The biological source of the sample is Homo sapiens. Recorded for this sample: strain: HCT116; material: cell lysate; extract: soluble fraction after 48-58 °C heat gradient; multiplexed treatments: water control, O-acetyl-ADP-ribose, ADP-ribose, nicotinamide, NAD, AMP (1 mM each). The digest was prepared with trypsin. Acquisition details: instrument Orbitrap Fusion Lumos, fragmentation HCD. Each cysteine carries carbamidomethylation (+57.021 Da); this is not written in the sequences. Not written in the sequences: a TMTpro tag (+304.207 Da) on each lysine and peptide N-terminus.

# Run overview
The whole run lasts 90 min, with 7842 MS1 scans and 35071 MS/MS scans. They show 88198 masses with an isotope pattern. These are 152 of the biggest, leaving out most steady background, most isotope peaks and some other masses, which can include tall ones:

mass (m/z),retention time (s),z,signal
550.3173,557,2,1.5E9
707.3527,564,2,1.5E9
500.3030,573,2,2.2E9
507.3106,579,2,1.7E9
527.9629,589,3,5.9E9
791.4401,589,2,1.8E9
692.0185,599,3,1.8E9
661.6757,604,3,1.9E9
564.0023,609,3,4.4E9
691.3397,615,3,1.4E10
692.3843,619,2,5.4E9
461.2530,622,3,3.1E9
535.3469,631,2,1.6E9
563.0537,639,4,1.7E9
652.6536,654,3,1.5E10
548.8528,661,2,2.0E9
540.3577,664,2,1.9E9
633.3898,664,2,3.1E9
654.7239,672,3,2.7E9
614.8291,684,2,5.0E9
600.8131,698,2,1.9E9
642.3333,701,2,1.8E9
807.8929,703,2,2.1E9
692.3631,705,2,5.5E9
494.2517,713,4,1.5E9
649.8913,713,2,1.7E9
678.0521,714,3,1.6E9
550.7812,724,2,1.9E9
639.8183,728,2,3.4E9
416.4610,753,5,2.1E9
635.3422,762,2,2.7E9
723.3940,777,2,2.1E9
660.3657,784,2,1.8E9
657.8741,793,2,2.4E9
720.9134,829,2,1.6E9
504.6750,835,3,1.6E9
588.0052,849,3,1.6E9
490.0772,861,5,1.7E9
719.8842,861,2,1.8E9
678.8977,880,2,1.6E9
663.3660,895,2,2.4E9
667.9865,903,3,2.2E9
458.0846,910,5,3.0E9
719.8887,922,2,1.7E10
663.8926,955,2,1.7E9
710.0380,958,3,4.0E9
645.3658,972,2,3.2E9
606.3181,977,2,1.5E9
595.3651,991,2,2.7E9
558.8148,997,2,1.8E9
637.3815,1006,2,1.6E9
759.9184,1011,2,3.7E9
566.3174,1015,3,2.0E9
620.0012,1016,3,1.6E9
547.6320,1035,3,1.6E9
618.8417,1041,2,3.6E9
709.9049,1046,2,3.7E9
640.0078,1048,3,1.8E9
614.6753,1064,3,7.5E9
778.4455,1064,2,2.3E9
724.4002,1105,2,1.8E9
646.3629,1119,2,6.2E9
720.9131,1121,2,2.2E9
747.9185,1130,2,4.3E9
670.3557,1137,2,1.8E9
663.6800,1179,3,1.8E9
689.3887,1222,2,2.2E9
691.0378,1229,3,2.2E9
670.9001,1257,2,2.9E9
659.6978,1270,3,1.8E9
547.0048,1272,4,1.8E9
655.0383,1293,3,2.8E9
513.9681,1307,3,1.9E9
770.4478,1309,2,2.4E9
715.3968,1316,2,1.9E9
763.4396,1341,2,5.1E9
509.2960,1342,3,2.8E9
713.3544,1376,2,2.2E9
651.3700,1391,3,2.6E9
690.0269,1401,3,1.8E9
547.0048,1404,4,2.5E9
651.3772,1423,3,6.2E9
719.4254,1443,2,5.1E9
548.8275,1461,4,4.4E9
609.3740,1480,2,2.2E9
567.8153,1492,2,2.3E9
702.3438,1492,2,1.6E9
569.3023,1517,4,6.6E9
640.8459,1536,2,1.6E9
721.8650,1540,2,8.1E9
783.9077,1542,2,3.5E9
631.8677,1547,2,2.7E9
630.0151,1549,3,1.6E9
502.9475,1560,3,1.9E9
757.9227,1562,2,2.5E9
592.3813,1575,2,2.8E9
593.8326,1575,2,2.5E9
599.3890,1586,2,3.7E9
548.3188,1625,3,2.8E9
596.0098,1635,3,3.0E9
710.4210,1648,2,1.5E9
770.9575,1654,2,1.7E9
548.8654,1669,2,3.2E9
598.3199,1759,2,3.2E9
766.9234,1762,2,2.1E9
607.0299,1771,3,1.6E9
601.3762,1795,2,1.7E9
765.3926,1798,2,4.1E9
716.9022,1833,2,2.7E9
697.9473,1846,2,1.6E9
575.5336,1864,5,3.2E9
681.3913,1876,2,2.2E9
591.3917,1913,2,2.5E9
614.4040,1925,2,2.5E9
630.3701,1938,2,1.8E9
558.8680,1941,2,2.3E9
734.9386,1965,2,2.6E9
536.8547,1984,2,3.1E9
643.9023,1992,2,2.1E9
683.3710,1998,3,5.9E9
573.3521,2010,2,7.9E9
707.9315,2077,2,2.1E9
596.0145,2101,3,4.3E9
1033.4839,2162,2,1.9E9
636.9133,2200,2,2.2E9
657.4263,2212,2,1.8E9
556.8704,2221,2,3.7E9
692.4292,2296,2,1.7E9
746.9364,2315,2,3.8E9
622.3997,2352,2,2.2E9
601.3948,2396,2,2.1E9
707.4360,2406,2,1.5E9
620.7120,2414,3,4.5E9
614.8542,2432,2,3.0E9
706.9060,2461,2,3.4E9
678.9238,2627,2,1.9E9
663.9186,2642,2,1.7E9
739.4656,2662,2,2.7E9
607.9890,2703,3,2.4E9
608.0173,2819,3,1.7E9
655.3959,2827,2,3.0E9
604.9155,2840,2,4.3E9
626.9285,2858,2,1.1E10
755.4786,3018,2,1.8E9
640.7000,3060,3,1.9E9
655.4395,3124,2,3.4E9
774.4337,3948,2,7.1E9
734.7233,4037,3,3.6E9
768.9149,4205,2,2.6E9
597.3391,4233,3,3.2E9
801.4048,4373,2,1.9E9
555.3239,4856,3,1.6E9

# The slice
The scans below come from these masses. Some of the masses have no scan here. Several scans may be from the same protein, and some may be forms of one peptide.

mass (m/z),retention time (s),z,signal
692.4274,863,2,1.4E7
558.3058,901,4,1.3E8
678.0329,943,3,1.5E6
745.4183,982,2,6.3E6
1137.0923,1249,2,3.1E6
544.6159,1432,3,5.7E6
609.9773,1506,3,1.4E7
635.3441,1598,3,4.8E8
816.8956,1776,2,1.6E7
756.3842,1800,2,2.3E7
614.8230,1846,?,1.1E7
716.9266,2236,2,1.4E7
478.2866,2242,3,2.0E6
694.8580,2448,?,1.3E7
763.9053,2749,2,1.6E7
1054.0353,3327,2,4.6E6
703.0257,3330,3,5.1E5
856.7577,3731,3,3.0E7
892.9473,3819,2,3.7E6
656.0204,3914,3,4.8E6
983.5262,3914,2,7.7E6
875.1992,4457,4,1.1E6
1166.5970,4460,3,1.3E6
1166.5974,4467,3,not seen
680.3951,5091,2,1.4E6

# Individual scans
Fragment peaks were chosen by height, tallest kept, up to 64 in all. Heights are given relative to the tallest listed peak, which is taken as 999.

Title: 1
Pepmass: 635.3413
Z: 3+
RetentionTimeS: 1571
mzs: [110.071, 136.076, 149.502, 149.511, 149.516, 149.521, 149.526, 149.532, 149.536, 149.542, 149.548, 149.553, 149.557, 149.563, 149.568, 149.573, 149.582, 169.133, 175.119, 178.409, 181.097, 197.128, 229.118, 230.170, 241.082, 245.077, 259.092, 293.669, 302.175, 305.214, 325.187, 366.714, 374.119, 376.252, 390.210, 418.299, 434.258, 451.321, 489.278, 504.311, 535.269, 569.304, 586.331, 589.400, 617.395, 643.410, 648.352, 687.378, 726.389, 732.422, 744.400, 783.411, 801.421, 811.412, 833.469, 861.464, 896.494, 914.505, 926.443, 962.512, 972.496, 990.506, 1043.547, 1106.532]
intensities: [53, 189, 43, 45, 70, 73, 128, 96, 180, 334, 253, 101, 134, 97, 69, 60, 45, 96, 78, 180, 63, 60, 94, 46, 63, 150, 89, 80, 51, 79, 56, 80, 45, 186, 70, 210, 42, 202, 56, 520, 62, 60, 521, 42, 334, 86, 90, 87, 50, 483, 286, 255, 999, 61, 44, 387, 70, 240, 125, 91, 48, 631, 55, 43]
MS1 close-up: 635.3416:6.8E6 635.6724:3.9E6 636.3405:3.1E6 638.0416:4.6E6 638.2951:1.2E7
Match: AQLDEELGGTPVQSR, confident
Assigned peaks:
169.133 → internal PV-CO
175.119 → y1
197.128 → internal PV
229.118 → internal LD
241.082 → internal EE-H2O
245.077 → internal DE
259.092 → internal EE
293.669 → y5 2+
305.214 → cleaved tag
325.187 → internal PVQ
374.119 → internal DEE
376.252 → b1
390.210 → y3
489.278 → y4
504.311 → b2
569.304 → y5-NH3
586.331 → y5
589.400 → a3
617.395 → b3
687.378 → y6
726.389 → y7-H2O
732.422 → b4
744.400 → y7
783.411 → y8-H2O
801.421 → y8
833.469 → a5
861.464 → b5
896.494 → y9-H2O
914.505 → y9
962.512 → a6
972.496 → b6-H2O
990.506 → b6
1043.547 → y10

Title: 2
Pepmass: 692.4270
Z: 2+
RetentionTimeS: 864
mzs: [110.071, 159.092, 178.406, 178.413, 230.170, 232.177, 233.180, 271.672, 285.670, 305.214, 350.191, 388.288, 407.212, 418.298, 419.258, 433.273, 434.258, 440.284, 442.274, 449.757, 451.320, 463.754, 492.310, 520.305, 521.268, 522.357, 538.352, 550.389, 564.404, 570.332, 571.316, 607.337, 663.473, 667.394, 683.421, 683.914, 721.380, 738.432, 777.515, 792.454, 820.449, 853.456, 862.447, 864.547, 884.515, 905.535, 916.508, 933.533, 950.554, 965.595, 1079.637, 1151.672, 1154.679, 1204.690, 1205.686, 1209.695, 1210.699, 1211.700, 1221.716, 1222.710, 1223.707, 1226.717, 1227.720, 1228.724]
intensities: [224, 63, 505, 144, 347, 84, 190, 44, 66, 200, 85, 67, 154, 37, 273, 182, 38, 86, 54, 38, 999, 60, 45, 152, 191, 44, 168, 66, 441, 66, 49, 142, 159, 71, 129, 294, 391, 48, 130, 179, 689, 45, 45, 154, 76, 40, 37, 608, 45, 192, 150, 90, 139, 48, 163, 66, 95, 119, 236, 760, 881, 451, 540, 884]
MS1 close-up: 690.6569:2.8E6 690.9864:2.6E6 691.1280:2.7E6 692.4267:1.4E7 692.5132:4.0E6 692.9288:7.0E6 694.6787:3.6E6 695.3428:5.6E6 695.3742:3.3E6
Match: NTSNVIK, confident
Assigned peaks:
305.214 → cleaved tag
419.258 → b1
451.320 → y1
492.310 → a2
520.305 → b2
564.404 → y2
607.337 → b3
663.473 → y3
683.421 → parent-H2O 2+
683.914 → parent-NH3 2+
721.380 → b4
777.515 → y4
792.454 → a5
820.449 → b5
864.547 → y5
905.535 → a6
916.508 → b6-NH3
933.533 → b6
965.595 → y6

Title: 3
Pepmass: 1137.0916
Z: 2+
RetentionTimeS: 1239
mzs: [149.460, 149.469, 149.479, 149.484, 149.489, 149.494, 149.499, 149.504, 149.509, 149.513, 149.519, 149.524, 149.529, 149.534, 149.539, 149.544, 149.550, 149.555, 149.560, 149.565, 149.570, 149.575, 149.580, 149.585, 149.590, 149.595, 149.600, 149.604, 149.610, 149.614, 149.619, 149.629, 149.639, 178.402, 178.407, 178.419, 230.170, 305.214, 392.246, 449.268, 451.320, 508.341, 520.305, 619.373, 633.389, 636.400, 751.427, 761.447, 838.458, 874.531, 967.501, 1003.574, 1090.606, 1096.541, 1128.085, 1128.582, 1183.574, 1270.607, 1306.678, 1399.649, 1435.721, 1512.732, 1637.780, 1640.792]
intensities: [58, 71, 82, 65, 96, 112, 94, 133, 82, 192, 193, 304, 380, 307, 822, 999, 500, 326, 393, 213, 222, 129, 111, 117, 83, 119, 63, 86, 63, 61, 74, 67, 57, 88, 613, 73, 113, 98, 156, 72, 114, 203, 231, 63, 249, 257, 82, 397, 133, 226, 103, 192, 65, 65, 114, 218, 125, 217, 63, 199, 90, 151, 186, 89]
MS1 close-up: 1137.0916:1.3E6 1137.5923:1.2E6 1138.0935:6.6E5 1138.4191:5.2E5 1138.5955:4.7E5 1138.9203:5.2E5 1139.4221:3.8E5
Match: SGALQIESSEESDQGK, confident
Assigned peaks:
305.214 → cleaved tag
392.246 → b1
449.268 → b2
451.320 → y1
508.341 → y2
520.305 → b3
619.373 → y3-NH3
633.389 → b4
636.400 → y3
751.427 → y4
761.447 → b5
838.458 → y5
874.531 → b6
967.501 → y6
1003.574 → b7
1090.606 → b8
1096.541 → y7
1128.085 → parent-H2O 2+
1128.582 → parent-NH3 2+
1183.574 → y8
1270.607 → y9
1306.678 → b10
1399.649 → y10
1435.721 → b11
1512.732 → y11
1637.780 → b13
1640.792 → y12

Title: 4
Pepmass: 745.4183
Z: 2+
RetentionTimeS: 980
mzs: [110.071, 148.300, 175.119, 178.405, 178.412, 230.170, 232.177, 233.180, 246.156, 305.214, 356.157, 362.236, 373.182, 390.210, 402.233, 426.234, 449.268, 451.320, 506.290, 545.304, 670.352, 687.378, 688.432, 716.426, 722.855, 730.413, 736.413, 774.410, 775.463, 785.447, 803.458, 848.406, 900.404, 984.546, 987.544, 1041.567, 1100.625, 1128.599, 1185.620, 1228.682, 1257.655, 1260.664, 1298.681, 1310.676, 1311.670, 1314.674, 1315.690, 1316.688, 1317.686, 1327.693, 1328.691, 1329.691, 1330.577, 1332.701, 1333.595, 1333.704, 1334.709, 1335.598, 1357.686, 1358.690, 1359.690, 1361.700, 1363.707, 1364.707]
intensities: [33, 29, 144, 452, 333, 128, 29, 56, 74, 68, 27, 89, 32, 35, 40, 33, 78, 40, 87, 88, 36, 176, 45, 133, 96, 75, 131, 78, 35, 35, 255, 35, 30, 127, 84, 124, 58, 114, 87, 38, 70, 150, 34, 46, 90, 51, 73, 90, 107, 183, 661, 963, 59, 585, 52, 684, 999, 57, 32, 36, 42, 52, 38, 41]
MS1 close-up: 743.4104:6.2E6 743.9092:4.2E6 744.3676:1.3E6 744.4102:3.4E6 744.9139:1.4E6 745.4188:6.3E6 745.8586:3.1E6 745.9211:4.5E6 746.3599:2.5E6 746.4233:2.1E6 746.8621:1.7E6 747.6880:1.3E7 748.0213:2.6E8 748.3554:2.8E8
Match: GSGPLSPSIQSR, confident
Assigned peaks:
175.119 → y1
305.214 → cleaved tag
362.236 → b1
373.182 → y3-NH3
390.210 → y3
426.234 → internal PSIQ
449.268 → b2
506.290 → b3
670.352 → y6-NH3
687.378 → y6
688.432 → a5
716.426 → b5
736.413 → parent-H2O 2+
774.410 → y7
775.463 → a6
785.447 → b6-H2O
803.458 → b6
984.546 → y9
987.544 → b8
1041.567 → y10
1100.625 → b9
1128.599 → y11
1228.682 → b10
1298.681 → b11-NH3

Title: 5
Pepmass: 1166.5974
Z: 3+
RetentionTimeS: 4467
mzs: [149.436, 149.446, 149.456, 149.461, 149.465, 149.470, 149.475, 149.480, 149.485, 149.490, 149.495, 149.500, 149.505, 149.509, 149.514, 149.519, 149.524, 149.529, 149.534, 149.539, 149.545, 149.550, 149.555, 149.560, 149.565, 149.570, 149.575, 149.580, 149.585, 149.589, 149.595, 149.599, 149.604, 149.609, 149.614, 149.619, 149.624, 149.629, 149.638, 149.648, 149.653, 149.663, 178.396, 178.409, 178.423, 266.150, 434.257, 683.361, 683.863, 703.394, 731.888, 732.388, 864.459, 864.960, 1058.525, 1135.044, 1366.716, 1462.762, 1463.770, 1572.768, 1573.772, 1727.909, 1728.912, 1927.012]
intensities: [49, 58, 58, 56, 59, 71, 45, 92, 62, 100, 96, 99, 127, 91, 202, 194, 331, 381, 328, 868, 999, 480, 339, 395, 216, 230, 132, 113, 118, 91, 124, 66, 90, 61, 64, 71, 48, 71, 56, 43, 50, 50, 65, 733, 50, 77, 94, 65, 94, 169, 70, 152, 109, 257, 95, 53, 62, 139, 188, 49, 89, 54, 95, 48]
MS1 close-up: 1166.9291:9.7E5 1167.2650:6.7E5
Match: EPTAPESELEGQPTPPAPPPLPETWTPTAR, possible
Assigned peaks:
434.257 → b1
683.361 → y12 2+
683.863 → y12 2+ 13C
703.394 → b4
731.888 → y13 2+
864.459 → y16 2+
1058.525 → y9
1462.762 → y13
1463.770 → y13 13C
1572.768 → b12
1573.772 → b12 13C
1727.909 → y16
1728.912 → y16 13C

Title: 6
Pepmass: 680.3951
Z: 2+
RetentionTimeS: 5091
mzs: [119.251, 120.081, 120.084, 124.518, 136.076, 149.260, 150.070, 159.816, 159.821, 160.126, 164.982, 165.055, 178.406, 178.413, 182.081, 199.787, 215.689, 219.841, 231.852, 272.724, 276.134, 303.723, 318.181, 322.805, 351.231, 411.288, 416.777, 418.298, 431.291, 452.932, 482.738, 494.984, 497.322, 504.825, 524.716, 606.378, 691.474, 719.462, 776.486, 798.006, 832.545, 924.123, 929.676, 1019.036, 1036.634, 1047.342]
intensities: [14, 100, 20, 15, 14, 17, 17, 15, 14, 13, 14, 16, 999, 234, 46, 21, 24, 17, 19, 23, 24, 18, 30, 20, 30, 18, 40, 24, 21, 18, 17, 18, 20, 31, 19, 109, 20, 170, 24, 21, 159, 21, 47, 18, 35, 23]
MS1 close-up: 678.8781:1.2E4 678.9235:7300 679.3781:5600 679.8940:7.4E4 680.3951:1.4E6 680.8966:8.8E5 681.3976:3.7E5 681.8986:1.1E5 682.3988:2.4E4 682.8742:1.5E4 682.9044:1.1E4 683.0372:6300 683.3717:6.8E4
Match: ISTILFGAAY, confident
Assigned peaks:
120.081 → imm F
136.076 → imm Y
182.081 → y1
276.134 → internal FGA
318.181 → internal LFG
418.298 → b1
606.378 → b3
719.462 → b4
832.545 → b5
1036.634 → b7

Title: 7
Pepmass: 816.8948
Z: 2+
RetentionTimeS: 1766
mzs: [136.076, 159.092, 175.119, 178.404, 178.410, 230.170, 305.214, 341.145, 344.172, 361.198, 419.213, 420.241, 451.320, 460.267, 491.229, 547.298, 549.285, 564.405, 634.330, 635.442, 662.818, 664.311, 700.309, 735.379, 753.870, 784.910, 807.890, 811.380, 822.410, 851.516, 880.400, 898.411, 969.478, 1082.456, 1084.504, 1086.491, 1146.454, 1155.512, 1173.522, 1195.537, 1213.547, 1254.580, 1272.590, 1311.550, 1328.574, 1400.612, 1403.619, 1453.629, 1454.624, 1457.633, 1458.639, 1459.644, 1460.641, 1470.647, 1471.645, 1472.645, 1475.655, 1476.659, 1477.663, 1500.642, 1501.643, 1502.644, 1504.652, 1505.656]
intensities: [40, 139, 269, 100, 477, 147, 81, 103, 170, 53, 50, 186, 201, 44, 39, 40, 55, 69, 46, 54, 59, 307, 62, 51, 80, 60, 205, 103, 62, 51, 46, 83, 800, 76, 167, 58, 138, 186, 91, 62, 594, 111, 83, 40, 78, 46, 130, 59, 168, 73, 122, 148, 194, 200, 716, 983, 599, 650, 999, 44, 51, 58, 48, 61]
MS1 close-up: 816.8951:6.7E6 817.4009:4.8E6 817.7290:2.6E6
Match: DEDFSTSSVWR, confident
Assigned peaks:
159.092 → imm W
175.119 → y1
305.214 → cleaved tag
344.172 → y2-NH3
361.198 → y2
420.241 → b1
460.267 → y3
547.298 → y4
549.285 → b2
634.330 → y5
664.311 → b3
735.379 → y6
807.890 → parent-H2O 2+
811.380 → b4
822.410 → y7
880.400 → b5-H2O
898.411 → b5
969.478 → y8
1084.504 → y9
1086.491 → b7
1155.512 → b8-H2O
1173.522 → b8
1195.537 → y10-H2O
1213.547 → y10
1254.580 → b9-H2O
1272.590 → b9

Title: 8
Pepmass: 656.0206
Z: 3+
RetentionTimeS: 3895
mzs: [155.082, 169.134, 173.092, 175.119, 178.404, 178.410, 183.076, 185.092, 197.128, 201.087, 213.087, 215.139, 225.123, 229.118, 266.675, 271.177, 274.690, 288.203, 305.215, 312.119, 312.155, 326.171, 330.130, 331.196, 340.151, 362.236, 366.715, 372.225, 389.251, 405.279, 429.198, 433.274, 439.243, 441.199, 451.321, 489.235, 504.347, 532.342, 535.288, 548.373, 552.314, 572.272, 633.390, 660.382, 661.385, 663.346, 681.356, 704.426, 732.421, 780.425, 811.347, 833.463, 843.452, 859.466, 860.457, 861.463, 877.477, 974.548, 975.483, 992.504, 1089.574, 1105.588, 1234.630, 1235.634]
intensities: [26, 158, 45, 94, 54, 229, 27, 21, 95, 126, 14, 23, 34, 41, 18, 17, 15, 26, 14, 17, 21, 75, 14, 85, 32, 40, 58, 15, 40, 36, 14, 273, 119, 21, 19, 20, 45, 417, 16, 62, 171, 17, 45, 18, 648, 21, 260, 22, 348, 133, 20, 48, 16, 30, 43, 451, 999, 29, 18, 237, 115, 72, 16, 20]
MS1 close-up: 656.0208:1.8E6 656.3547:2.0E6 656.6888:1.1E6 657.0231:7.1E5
Match: GAVEAELDPVEYTLR, confident
Assigned peaks:
169.134 → internal PV-CO
173.092 → internal EA-CO
175.119 → y1
183.076 → internal EA-H2O
185.092 → internal DP-CO
197.128 → internal PV
201.087 → internal EA
213.087 → internal DP
215.139 → internal TL
229.118 → internal VE
271.177 → y2-NH3
288.203 → y2
305.215 → cleaved tag
312.119 → internal EAE-H2O
312.155 → internal DPV
326.171 → internal LDP
330.130 → internal EAE
362.236 → b1
372.225 → y3-NH3
389.251 → y3
405.279 → a2
429.198 → internal VEAE
433.274 → b2
439.243 → y7 2+
441.199 → internal DPVE
489.235 → internal PVEY
504.347 → a3
532.342 → b3
535.288 → y4-NH3
552.314 → y4
633.390 → a4
661.385 → b4
663.346 → y5-H2O
681.356 → y5
704.426 → a5
732.421 → b5
780.425 → y6
833.463 → a6
843.452 → b6-H2O
859.466 → y7-H2O
860.457 → y7-NH3
861.463 → b6
877.477 → y7
974.548 → b7
975.483 → y8-NH3
992.504 → y8
1089.574 → b8
1105.588 → y9
1234.630 → y10
1235.634 → y10 13C

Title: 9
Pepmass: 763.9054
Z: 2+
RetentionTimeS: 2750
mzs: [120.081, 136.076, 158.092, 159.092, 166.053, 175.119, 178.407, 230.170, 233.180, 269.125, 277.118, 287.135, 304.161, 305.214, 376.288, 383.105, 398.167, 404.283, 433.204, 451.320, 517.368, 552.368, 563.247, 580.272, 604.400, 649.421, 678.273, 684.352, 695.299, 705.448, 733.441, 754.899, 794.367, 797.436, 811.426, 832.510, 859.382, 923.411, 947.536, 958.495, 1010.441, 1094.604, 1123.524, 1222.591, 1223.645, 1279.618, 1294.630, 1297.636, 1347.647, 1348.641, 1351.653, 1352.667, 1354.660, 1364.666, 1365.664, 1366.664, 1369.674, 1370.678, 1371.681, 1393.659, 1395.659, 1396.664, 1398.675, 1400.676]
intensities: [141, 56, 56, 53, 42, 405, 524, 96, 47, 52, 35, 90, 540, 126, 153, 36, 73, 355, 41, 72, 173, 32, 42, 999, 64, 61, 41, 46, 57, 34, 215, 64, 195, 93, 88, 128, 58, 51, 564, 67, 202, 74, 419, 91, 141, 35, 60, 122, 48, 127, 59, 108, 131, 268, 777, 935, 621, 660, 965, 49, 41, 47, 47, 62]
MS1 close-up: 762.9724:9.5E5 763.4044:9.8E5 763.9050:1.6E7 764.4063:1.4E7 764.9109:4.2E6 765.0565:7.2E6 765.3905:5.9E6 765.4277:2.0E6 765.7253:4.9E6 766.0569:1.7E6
Match: VLSEVDFEER, confident
Assigned peaks:
120.081 → imm F
158.092 → y1-NH3
175.119 → y1
277.118 → internal FE
287.135 → y2-NH3
304.161 → y2
305.214 → cleaved tag
376.288 → a1
404.283 → b1
433.204 → y3
517.368 → b2
563.247 → y4-NH3
580.272 → y4
604.400 → b3
678.273 → y5-NH3
695.299 → y5
705.448 → a4
733.441 → b4
754.899 → parent-H2O 2+
794.367 → y6
832.510 → b5
923.411 → y7
947.536 → b6
1010.441 → y8
1094.604 → b7
1123.524 → y9
1223.645 → b8

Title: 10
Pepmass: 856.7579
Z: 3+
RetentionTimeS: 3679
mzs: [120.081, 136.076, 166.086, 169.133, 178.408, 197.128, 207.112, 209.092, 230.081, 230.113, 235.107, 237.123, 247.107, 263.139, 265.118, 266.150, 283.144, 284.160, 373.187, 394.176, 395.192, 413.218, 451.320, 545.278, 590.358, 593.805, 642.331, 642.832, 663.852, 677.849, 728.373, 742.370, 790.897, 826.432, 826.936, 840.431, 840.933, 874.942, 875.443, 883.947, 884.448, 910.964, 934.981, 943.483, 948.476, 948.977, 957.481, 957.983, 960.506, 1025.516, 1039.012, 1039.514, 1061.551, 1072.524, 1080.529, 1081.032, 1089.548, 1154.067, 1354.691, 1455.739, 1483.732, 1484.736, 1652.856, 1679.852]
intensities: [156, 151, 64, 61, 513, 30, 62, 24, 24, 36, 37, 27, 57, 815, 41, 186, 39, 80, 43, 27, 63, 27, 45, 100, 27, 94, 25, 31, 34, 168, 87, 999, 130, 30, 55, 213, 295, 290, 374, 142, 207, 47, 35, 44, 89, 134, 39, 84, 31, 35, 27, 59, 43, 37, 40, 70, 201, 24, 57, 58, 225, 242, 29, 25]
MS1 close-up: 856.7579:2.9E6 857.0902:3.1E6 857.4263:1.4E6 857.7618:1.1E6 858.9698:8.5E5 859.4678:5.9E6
Match: ERPGSEEPPAEPVSFYTQPF, confident
Assigned peaks:
120.081 → imm F
136.076 → imm Y
166.086 → y1
169.133 → internal PV-CO
197.128 → internal PV
207.112 → internal SF-CO
230.113 → internal TQ
235.107 → internal SF
237.123 → internal YT-CO
247.107 → internal YT-H2O
263.139 → y2
265.118 → internal YT
266.150 → internal PPA
284.160 → internal PVS
373.187 → y3-H2O
395.192 → internal EPPA
545.278 → b7 2+
590.358 → b2
593.805 → b8 2+
642.331 → b9 2+
642.832 → b9 2+ 13C
677.849 → b10 2+
742.370 → b11 2+
790.897 → b12 2+
840.431 → b13 2+
840.933 → b13 2+ 13C
874.942 → b14-H2O 2+
875.443 → b14-H2O 2+ 13C
883.947 → b14 2+
884.448 → b14 2+ 13C
943.483 → b6-NH3
948.476 → b15-H2O 2+
948.977 → b15-H2O 2+ 13C
957.481 → b15 2+
957.983 → b15 2+ 13C
960.506 → b6
1039.012 → b16 2+
1039.514 → b16 2+ 13C
1061.551 → a7
1072.524 → b7-NH3
1080.529 → b17-H2O 2+
1081.032 → b17-NH3 2+
1089.548 → b7
1354.691 → b10
1455.739 → a11
1483.732 → b11
1484.736 → b11 13C
1679.852 → b13

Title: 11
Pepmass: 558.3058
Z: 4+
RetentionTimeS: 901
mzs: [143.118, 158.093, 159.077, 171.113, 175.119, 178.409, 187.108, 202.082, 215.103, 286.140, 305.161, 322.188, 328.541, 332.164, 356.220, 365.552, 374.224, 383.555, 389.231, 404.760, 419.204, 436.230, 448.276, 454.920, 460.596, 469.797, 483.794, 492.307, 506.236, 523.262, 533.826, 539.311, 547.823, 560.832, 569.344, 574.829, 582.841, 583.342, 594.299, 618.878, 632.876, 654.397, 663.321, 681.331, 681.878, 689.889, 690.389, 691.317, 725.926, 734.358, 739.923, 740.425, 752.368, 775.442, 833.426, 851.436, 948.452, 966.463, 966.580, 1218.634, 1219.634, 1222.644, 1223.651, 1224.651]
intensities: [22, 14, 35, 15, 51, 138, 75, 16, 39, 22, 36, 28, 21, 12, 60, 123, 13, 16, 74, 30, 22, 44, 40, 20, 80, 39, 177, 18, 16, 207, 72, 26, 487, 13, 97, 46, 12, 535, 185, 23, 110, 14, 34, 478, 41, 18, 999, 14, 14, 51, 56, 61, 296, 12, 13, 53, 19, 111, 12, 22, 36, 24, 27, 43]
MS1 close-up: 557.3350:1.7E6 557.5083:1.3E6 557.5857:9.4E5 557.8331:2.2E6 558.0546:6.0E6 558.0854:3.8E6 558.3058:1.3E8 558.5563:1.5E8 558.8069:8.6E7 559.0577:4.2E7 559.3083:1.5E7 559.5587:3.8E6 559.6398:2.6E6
Match: RPLHSAQAVDVASASNFR, confident
Assigned peaks:
143.118 → internal AV-CO
158.093 → y1-NH3
159.077 → internal SA
171.113 → internal AV
175.119 → y1
187.108 → internal VD-CO
202.082 → internal SN
215.103 → internal VD
286.140 → internal AVD
305.161 → y2-NH3
322.188 → y2
332.164 → y6-H2O 2+
365.552 → b7 3+
389.231 → b8 3+
404.760 → b4 2+
419.204 → y3-NH3
436.230 → y3
448.276 → b5 2+
460.596 → b10 3+
483.794 → b6 2+
506.236 → y4-NH3
523.262 → y4
539.311 → b7-NH3 2+
547.823 → b7 2+
574.829 → b8-NH3 2+
583.342 → b8 2+
594.299 → y5
632.876 → b9 2+
663.321 → y6-H2O
681.331 → y6
681.878 → b10-NH3 2+
690.389 → b10 2+
734.358 → y7-H2O
739.923 → b11 2+
740.425 → b11 2+ 13C
752.368 → y7
775.442 → b12 2+
833.426 → y8-H2O
851.436 → y8
948.452 → y9-H2O
966.463 → y9
966.580 → b6

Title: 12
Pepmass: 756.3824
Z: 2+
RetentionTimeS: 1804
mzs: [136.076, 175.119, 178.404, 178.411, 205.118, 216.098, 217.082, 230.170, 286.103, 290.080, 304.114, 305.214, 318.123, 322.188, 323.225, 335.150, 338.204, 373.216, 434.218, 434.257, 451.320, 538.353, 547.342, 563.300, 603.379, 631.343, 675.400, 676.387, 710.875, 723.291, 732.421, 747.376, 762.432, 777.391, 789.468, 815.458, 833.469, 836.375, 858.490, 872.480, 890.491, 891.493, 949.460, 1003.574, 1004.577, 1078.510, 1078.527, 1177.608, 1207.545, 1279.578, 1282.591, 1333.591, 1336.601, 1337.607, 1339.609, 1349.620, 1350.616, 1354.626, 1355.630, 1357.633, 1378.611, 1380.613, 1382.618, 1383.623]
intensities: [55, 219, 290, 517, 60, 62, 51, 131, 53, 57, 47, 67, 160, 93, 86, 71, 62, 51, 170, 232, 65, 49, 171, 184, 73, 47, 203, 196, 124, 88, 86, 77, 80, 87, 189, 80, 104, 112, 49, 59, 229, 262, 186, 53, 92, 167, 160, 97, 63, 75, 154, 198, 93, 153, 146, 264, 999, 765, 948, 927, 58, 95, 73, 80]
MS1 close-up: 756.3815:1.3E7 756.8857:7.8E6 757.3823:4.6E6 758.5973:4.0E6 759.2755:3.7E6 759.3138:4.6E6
Match: EEILCEVCR, confident
Assigned peaks:
175.119 → y1
305.214 → cleaved tag
318.123 → y2-NH3
335.150 → y2
434.218 → y3
434.257 → b1
563.300 → b2
676.387 → b3
723.291 → y5
747.376 → parent-H2O 2+
789.468 → b4
836.375 → y6
949.460 → y7
1078.510 → y8
1177.608 → b7

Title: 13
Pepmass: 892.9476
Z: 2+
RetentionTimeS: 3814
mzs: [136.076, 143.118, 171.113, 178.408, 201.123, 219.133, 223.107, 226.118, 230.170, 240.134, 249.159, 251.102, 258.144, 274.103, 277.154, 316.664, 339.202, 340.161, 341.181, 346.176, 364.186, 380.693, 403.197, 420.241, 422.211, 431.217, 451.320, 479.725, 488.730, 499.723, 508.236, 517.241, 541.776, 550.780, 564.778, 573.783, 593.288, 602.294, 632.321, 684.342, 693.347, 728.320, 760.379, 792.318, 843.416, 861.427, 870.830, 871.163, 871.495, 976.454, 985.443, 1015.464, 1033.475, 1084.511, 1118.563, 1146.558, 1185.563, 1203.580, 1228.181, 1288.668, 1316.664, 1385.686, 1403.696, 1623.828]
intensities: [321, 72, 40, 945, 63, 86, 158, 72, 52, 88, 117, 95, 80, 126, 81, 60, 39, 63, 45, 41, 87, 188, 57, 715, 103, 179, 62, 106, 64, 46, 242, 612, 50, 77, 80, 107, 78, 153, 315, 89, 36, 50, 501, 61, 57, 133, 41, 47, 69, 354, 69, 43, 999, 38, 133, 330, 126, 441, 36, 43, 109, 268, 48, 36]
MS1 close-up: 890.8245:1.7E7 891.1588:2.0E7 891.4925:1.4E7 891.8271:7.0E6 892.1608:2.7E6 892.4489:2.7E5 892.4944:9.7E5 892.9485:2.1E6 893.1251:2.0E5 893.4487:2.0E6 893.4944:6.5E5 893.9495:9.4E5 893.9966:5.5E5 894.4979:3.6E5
Match: DPDQTDGLGLSYLS, confident
Assigned peaks:
136.076 → imm Y
143.118 → internal GL-CO
171.113 → internal GL
201.123 → y2-H2O
219.133 → y2
223.107 → internal SY-CO
240.134 → internal GLS-H2O
249.159 → internal YL-CO
251.102 → internal SY
258.144 → internal GLS
274.103 → internal TDG
277.154 → internal YL
364.186 → y3-H2O
420.241 → b1
632.321 → b3
760.379 → b4
843.416 → b5-H2O
861.427 → b5
976.454 → b6
1015.464 → b7-H2O
1033.475 → b7
1118.563 → a8
1146.558 → b8
1185.563 → b9-H2O
1203.580 → b9
1288.668 → a10
1316.664 → b10
1385.686 → b11-H2O
1403.696 → b11

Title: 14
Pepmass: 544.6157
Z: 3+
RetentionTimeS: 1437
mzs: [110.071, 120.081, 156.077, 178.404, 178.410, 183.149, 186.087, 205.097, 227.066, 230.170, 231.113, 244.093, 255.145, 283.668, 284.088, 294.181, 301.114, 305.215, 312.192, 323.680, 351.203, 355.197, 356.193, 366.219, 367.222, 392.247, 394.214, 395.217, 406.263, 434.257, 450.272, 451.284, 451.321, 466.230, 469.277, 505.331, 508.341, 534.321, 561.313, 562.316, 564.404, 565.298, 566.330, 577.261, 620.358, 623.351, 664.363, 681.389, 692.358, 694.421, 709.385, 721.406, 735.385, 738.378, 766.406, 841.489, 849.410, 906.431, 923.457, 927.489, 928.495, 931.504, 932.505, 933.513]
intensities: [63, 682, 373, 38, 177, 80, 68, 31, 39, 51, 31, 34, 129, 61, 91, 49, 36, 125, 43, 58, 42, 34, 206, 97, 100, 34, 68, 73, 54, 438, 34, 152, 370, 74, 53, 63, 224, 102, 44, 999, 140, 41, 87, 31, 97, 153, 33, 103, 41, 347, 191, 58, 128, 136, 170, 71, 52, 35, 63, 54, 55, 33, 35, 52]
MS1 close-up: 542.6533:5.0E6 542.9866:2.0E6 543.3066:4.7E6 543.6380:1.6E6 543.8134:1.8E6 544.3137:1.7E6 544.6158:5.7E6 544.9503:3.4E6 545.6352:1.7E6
Match: EQFGQDGPITVH, confident
Assigned peaks:
110.071 → imm H
120.081 → imm F
156.077 → y1
186.087 → internal GQ
205.097 → internal FG
244.093 → internal QD
255.145 → y2
283.668 → y5 2+
294.181 → internal PIT-H2O
301.114 → internal GQD
305.215 → cleaved tag
312.192 → internal PIT
356.193 → y3
406.263 → a1
434.257 → b1
469.277 → y4
534.321 → a2
562.316 → b2
566.330 → y5
623.351 → y6
681.389 → a3
692.358 → b3-NH3
709.385 → b3
738.378 → y7
766.406 → b4
849.410 → y8-NH3
906.431 → y9-NH3
923.457 → y9

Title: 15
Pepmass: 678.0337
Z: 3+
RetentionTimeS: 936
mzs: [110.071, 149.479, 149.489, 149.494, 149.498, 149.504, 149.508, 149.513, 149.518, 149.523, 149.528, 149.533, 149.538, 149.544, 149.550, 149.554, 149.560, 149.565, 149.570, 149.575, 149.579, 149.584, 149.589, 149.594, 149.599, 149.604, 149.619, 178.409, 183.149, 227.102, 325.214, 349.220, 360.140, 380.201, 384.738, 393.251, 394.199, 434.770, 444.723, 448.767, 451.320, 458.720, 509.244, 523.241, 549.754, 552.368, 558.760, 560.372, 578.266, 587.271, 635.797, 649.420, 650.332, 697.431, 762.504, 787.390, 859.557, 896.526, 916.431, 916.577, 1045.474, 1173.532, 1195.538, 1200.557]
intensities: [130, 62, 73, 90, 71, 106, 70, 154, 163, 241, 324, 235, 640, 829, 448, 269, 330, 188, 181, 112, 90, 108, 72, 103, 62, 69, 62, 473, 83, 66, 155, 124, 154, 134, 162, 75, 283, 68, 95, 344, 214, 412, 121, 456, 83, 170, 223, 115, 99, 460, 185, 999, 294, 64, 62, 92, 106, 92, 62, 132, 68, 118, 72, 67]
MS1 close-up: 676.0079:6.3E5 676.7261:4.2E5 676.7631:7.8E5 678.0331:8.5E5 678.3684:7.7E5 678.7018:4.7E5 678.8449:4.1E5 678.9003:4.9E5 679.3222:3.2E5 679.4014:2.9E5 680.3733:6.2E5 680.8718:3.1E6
Match: TEDHEEAGPLPTK, confident
Assigned peaks:
110.071 → imm H
325.214 → y3 2+
394.199 → b4 2+
451.320 → y1
458.720 → b5 2+
523.241 → b6 2+
549.754 → b7-H2O 2+
552.368 → y2
558.760 → b7 2+
578.266 → b8-H2O 2+
587.271 → b8 2+
635.797 → b9 2+
649.420 → y3
650.332 → b3
762.504 → y4
787.390 → b4
859.557 → y5
916.431 → b5
916.577 → y6
1045.474 → b6
1173.532 → b8

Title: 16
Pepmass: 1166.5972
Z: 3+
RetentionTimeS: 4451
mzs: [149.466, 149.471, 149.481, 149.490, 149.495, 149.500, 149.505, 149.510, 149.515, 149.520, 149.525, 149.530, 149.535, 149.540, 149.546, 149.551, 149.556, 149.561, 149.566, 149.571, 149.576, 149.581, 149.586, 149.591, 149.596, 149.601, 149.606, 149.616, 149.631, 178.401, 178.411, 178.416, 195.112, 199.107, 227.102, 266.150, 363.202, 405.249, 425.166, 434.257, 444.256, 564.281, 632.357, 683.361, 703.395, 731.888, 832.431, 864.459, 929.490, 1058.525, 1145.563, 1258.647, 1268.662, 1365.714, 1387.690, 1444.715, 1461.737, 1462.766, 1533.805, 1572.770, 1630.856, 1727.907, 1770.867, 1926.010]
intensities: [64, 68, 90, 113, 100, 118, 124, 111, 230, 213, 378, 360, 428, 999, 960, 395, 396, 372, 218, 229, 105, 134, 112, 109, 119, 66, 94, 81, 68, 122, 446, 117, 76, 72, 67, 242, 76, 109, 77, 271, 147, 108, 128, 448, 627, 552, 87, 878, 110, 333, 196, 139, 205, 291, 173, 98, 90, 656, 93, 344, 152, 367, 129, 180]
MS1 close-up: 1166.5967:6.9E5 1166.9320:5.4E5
Match: EPTAPESELEGQPTPPAPPPLPETWTPTAR, confident
Assigned peaks:
195.112 → internal PP
199.107 → internal PT
227.102 → internal PE
266.150 → internal PPA
363.202 → internal PPAP
405.249 → internal PPPL
434.257 → b1
444.256 → y4
632.357 → b3
683.361 → y12 2+
703.395 → b4
731.888 → y13 2+
832.431 → y7
864.459 → y16 2+
929.490 → b6
1058.525 → y9
1145.563 → b8
1258.647 → b9
1268.662 → y11
1365.714 → y12
1387.690 → b10
1444.715 → b11
1462.766 → y13
1533.805 → y14
1572.770 → b12
1630.856 → y15
1727.907 → y16
1770.867 → b14
1926.010 → y18

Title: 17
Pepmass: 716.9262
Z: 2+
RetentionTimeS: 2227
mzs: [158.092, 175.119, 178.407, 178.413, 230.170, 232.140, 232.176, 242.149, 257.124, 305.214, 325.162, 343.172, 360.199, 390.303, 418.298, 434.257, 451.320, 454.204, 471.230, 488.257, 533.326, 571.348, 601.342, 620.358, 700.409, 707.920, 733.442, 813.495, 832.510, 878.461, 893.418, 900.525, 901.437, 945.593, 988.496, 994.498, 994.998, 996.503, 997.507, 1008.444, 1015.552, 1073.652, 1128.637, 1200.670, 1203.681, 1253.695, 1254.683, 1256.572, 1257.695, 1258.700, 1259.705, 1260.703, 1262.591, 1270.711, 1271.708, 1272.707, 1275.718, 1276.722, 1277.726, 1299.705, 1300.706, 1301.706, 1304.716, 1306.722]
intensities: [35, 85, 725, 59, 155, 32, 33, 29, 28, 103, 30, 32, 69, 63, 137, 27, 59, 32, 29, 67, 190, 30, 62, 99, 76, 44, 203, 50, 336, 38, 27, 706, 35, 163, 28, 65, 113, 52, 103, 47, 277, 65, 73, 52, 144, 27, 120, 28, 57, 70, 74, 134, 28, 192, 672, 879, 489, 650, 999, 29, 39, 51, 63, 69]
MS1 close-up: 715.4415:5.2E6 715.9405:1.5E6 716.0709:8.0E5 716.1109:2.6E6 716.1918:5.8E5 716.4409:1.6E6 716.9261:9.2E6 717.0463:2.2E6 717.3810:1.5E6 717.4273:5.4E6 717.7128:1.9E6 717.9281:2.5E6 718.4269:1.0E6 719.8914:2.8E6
Match: LDSIVIQQGR, confident
Assigned peaks:
158.092 → y1-NH3
175.119 → y1
232.140 → y2
305.214 → cleaved tag
343.172 → y3-NH3
360.199 → y3
390.303 → a1
418.298 → b1
471.230 → y4-NH3
488.257 → y4
533.326 → b2
601.342 → y5
620.358 → b3
700.409 → y6
707.920 → parent-H2O 2+
733.442 → b4
813.495 → y7
832.510 → b5
900.525 → y8
945.593 → b6
1015.552 → y9
1073.652 → b7

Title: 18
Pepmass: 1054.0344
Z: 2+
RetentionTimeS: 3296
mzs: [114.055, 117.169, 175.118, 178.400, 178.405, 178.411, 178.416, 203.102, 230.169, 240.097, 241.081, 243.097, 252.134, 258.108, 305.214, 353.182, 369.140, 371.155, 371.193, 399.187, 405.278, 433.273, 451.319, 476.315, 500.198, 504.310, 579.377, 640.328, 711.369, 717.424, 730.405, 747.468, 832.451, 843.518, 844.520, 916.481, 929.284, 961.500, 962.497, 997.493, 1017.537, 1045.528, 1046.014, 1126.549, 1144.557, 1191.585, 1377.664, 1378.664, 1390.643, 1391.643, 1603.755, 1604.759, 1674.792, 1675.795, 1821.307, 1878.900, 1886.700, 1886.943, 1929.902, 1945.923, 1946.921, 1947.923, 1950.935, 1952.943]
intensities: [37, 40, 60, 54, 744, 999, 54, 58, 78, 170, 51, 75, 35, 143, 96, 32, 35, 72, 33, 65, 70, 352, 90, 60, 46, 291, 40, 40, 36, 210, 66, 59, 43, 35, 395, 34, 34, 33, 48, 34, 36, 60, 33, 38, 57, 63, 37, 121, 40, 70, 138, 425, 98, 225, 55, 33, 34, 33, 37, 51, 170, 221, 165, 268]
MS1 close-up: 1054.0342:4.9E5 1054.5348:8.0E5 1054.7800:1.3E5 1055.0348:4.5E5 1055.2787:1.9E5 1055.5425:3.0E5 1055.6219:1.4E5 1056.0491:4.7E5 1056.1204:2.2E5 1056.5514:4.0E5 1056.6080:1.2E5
Match: QAPEWTEEDLSQLTR, confident
Assigned peaks:
175.118 → y1
305.214 → cleaved tag
405.278 → a1
433.273 → b1
476.315 → a2
504.310 → b2
717.424 → y6
730.405 → b4
832.451 → y7
916.481 → b5
961.500 → y8
1017.537 → b6
1045.528 → parent-NH3 2+
1191.585 → y10
1377.664 → y11
1390.643 → b9
1603.755 → y13
1674.792 → y14

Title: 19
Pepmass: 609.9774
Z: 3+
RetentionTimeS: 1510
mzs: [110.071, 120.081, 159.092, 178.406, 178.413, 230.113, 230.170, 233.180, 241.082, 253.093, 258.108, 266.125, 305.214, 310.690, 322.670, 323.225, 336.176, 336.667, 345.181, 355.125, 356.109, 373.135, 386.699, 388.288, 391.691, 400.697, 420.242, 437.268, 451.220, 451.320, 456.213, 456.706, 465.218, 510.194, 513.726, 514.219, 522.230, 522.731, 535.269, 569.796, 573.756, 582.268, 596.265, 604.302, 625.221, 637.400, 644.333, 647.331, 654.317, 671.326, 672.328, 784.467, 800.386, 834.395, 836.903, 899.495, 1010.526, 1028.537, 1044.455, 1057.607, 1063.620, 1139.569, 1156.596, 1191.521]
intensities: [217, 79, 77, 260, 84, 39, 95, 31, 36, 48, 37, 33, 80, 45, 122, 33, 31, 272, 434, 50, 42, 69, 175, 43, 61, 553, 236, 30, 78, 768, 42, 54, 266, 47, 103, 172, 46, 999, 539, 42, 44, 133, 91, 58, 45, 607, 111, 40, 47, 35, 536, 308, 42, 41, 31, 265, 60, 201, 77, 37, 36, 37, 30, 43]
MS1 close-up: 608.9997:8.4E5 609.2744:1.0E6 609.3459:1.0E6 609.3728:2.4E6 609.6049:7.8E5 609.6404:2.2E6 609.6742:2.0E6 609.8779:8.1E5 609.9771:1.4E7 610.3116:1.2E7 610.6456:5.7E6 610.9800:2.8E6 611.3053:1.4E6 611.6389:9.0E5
Match: N[Deamidated]DHQEDFWK, confident
Assigned peaks:
110.071 → imm H
120.081 → imm F
159.092 → imm W
230.113 → internal QE-CO
253.093 → internal DH
258.108 → internal QE
266.125 → internal HQ
305.214 → cleaved tag
310.690 → y2-NH3 2+
336.667 → b3 2+
355.125 → internal QED-H2O
373.135 → internal QED
391.691 → b4-H2O 2+
400.697 → b4 2+
420.242 → b1
451.320 → y1
456.213 → b5-H2O 2+
456.706 → b5-NH3 2+
465.218 → b5 2+
510.194 → internal DHQE
513.726 → b6-H2O 2+
514.219 → b6-NH3 2+
522.731 → b6 2+
535.269 → b2
569.796 → y6-H2O 2+
596.265 → b7 2+
604.302 → parent-NH3 3+
637.400 → y2
644.333 → a3
647.331 → y7 2+
654.317 → b3-H2O
672.328 → b3
784.467 → y3
800.386 → b4
899.495 → y4
1010.526 → y5-H2O
1028.537 → y5
1044.455 → b6
1139.569 → y6-NH3
1156.596 → y6
1191.521 → b7

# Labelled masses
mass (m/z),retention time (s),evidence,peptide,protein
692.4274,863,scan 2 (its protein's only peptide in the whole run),NTSNVIK,FPGT (rests on one peptide)
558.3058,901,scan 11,RPLHSAQAVDVASASNFR,RNPEP
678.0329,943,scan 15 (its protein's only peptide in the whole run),TEDHEEAGPLPTK,TMEM59 (rests on one peptide)
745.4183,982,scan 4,GSGPLSPSIQSR,PTPRF
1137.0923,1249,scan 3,SGALQIESSEESDQGK,PTPRF
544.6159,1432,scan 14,EQFGQDGPITVH,PTPRF
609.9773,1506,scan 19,N[Deamidated]DHQEDFWK,RNPEP
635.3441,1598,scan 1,AQLDEELGGTPVQSR,GSN
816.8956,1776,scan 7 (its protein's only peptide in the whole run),DEDFSTSSVWR,SETDB1 (rests on one peptide)
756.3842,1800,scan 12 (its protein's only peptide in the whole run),EEILCEVCR,GTF3A (rests on one peptide)
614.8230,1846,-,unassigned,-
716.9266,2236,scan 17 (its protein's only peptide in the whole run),LDSIVIQQGR,SMARCA5 (or a close relative) (rests on one peptide)
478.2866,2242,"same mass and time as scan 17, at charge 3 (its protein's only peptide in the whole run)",LDSIVIQQGR,SMARCA5 (or a close relative) (rests on one peptide)
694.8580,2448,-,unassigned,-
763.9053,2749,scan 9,VLSEVDFEER,CIC
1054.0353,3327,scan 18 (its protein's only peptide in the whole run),QAPEWTEEDLSQLTR,DNAJC1 (rests on one peptide)
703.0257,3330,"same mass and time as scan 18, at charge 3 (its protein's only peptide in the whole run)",QAPEWTEEDLSQLTR,DNAJC1 (rests on one peptide)
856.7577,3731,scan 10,ERPGSEEPPAEPVSFYTQPF,RNPEP
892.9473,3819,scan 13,DPDQTDGLGLSYLS,GSN
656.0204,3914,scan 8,GAVEAELDPVEYTLR,POP7
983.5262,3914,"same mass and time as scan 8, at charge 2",GAVEAELDPVEYTLR,POP7
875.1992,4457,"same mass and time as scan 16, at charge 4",EPTAPESELEGQPTPPAPPPLPETWTPTAR,CIC
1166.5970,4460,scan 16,EPTAPESELEGQPTPPAPPPLPETWTPTAR,CIC
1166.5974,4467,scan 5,EPTAPESELEGQPTPPAPPPLPETWTPTAR (uncertain),"CIC, if the peptide is right"
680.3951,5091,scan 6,ISTILFGAAY,RNPEP

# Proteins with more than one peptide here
- Scans 1 and 13: 2 peptides of Gelsolin (GSN, P06396). These scans cover residues 398-411 and 511-525 of its 782 residues.
- Scans 3, 4 and 14: 3 peptides of Receptor-type tyrosine-protein phosphatase F (PTPRF, P10586). These scans cover residues 189-204, 995-1006 and 1827-1838 of its 1907 residues.
- Scans 6, 10, 11 and 19: 4 peptides of Aminopeptidase B (RNPEP, Q9H4A4). These scans cover residues 15-32, 96-115, 358-367 and 582-590 of its 650 residues.
- Scans 9 and 16: 2 peptides of Protein capicua homolog (CIC, Q96RK0). These scans cover residues 2124-2153 and 2258-2267 of its 2517 residues. Scan 5 may belong here too.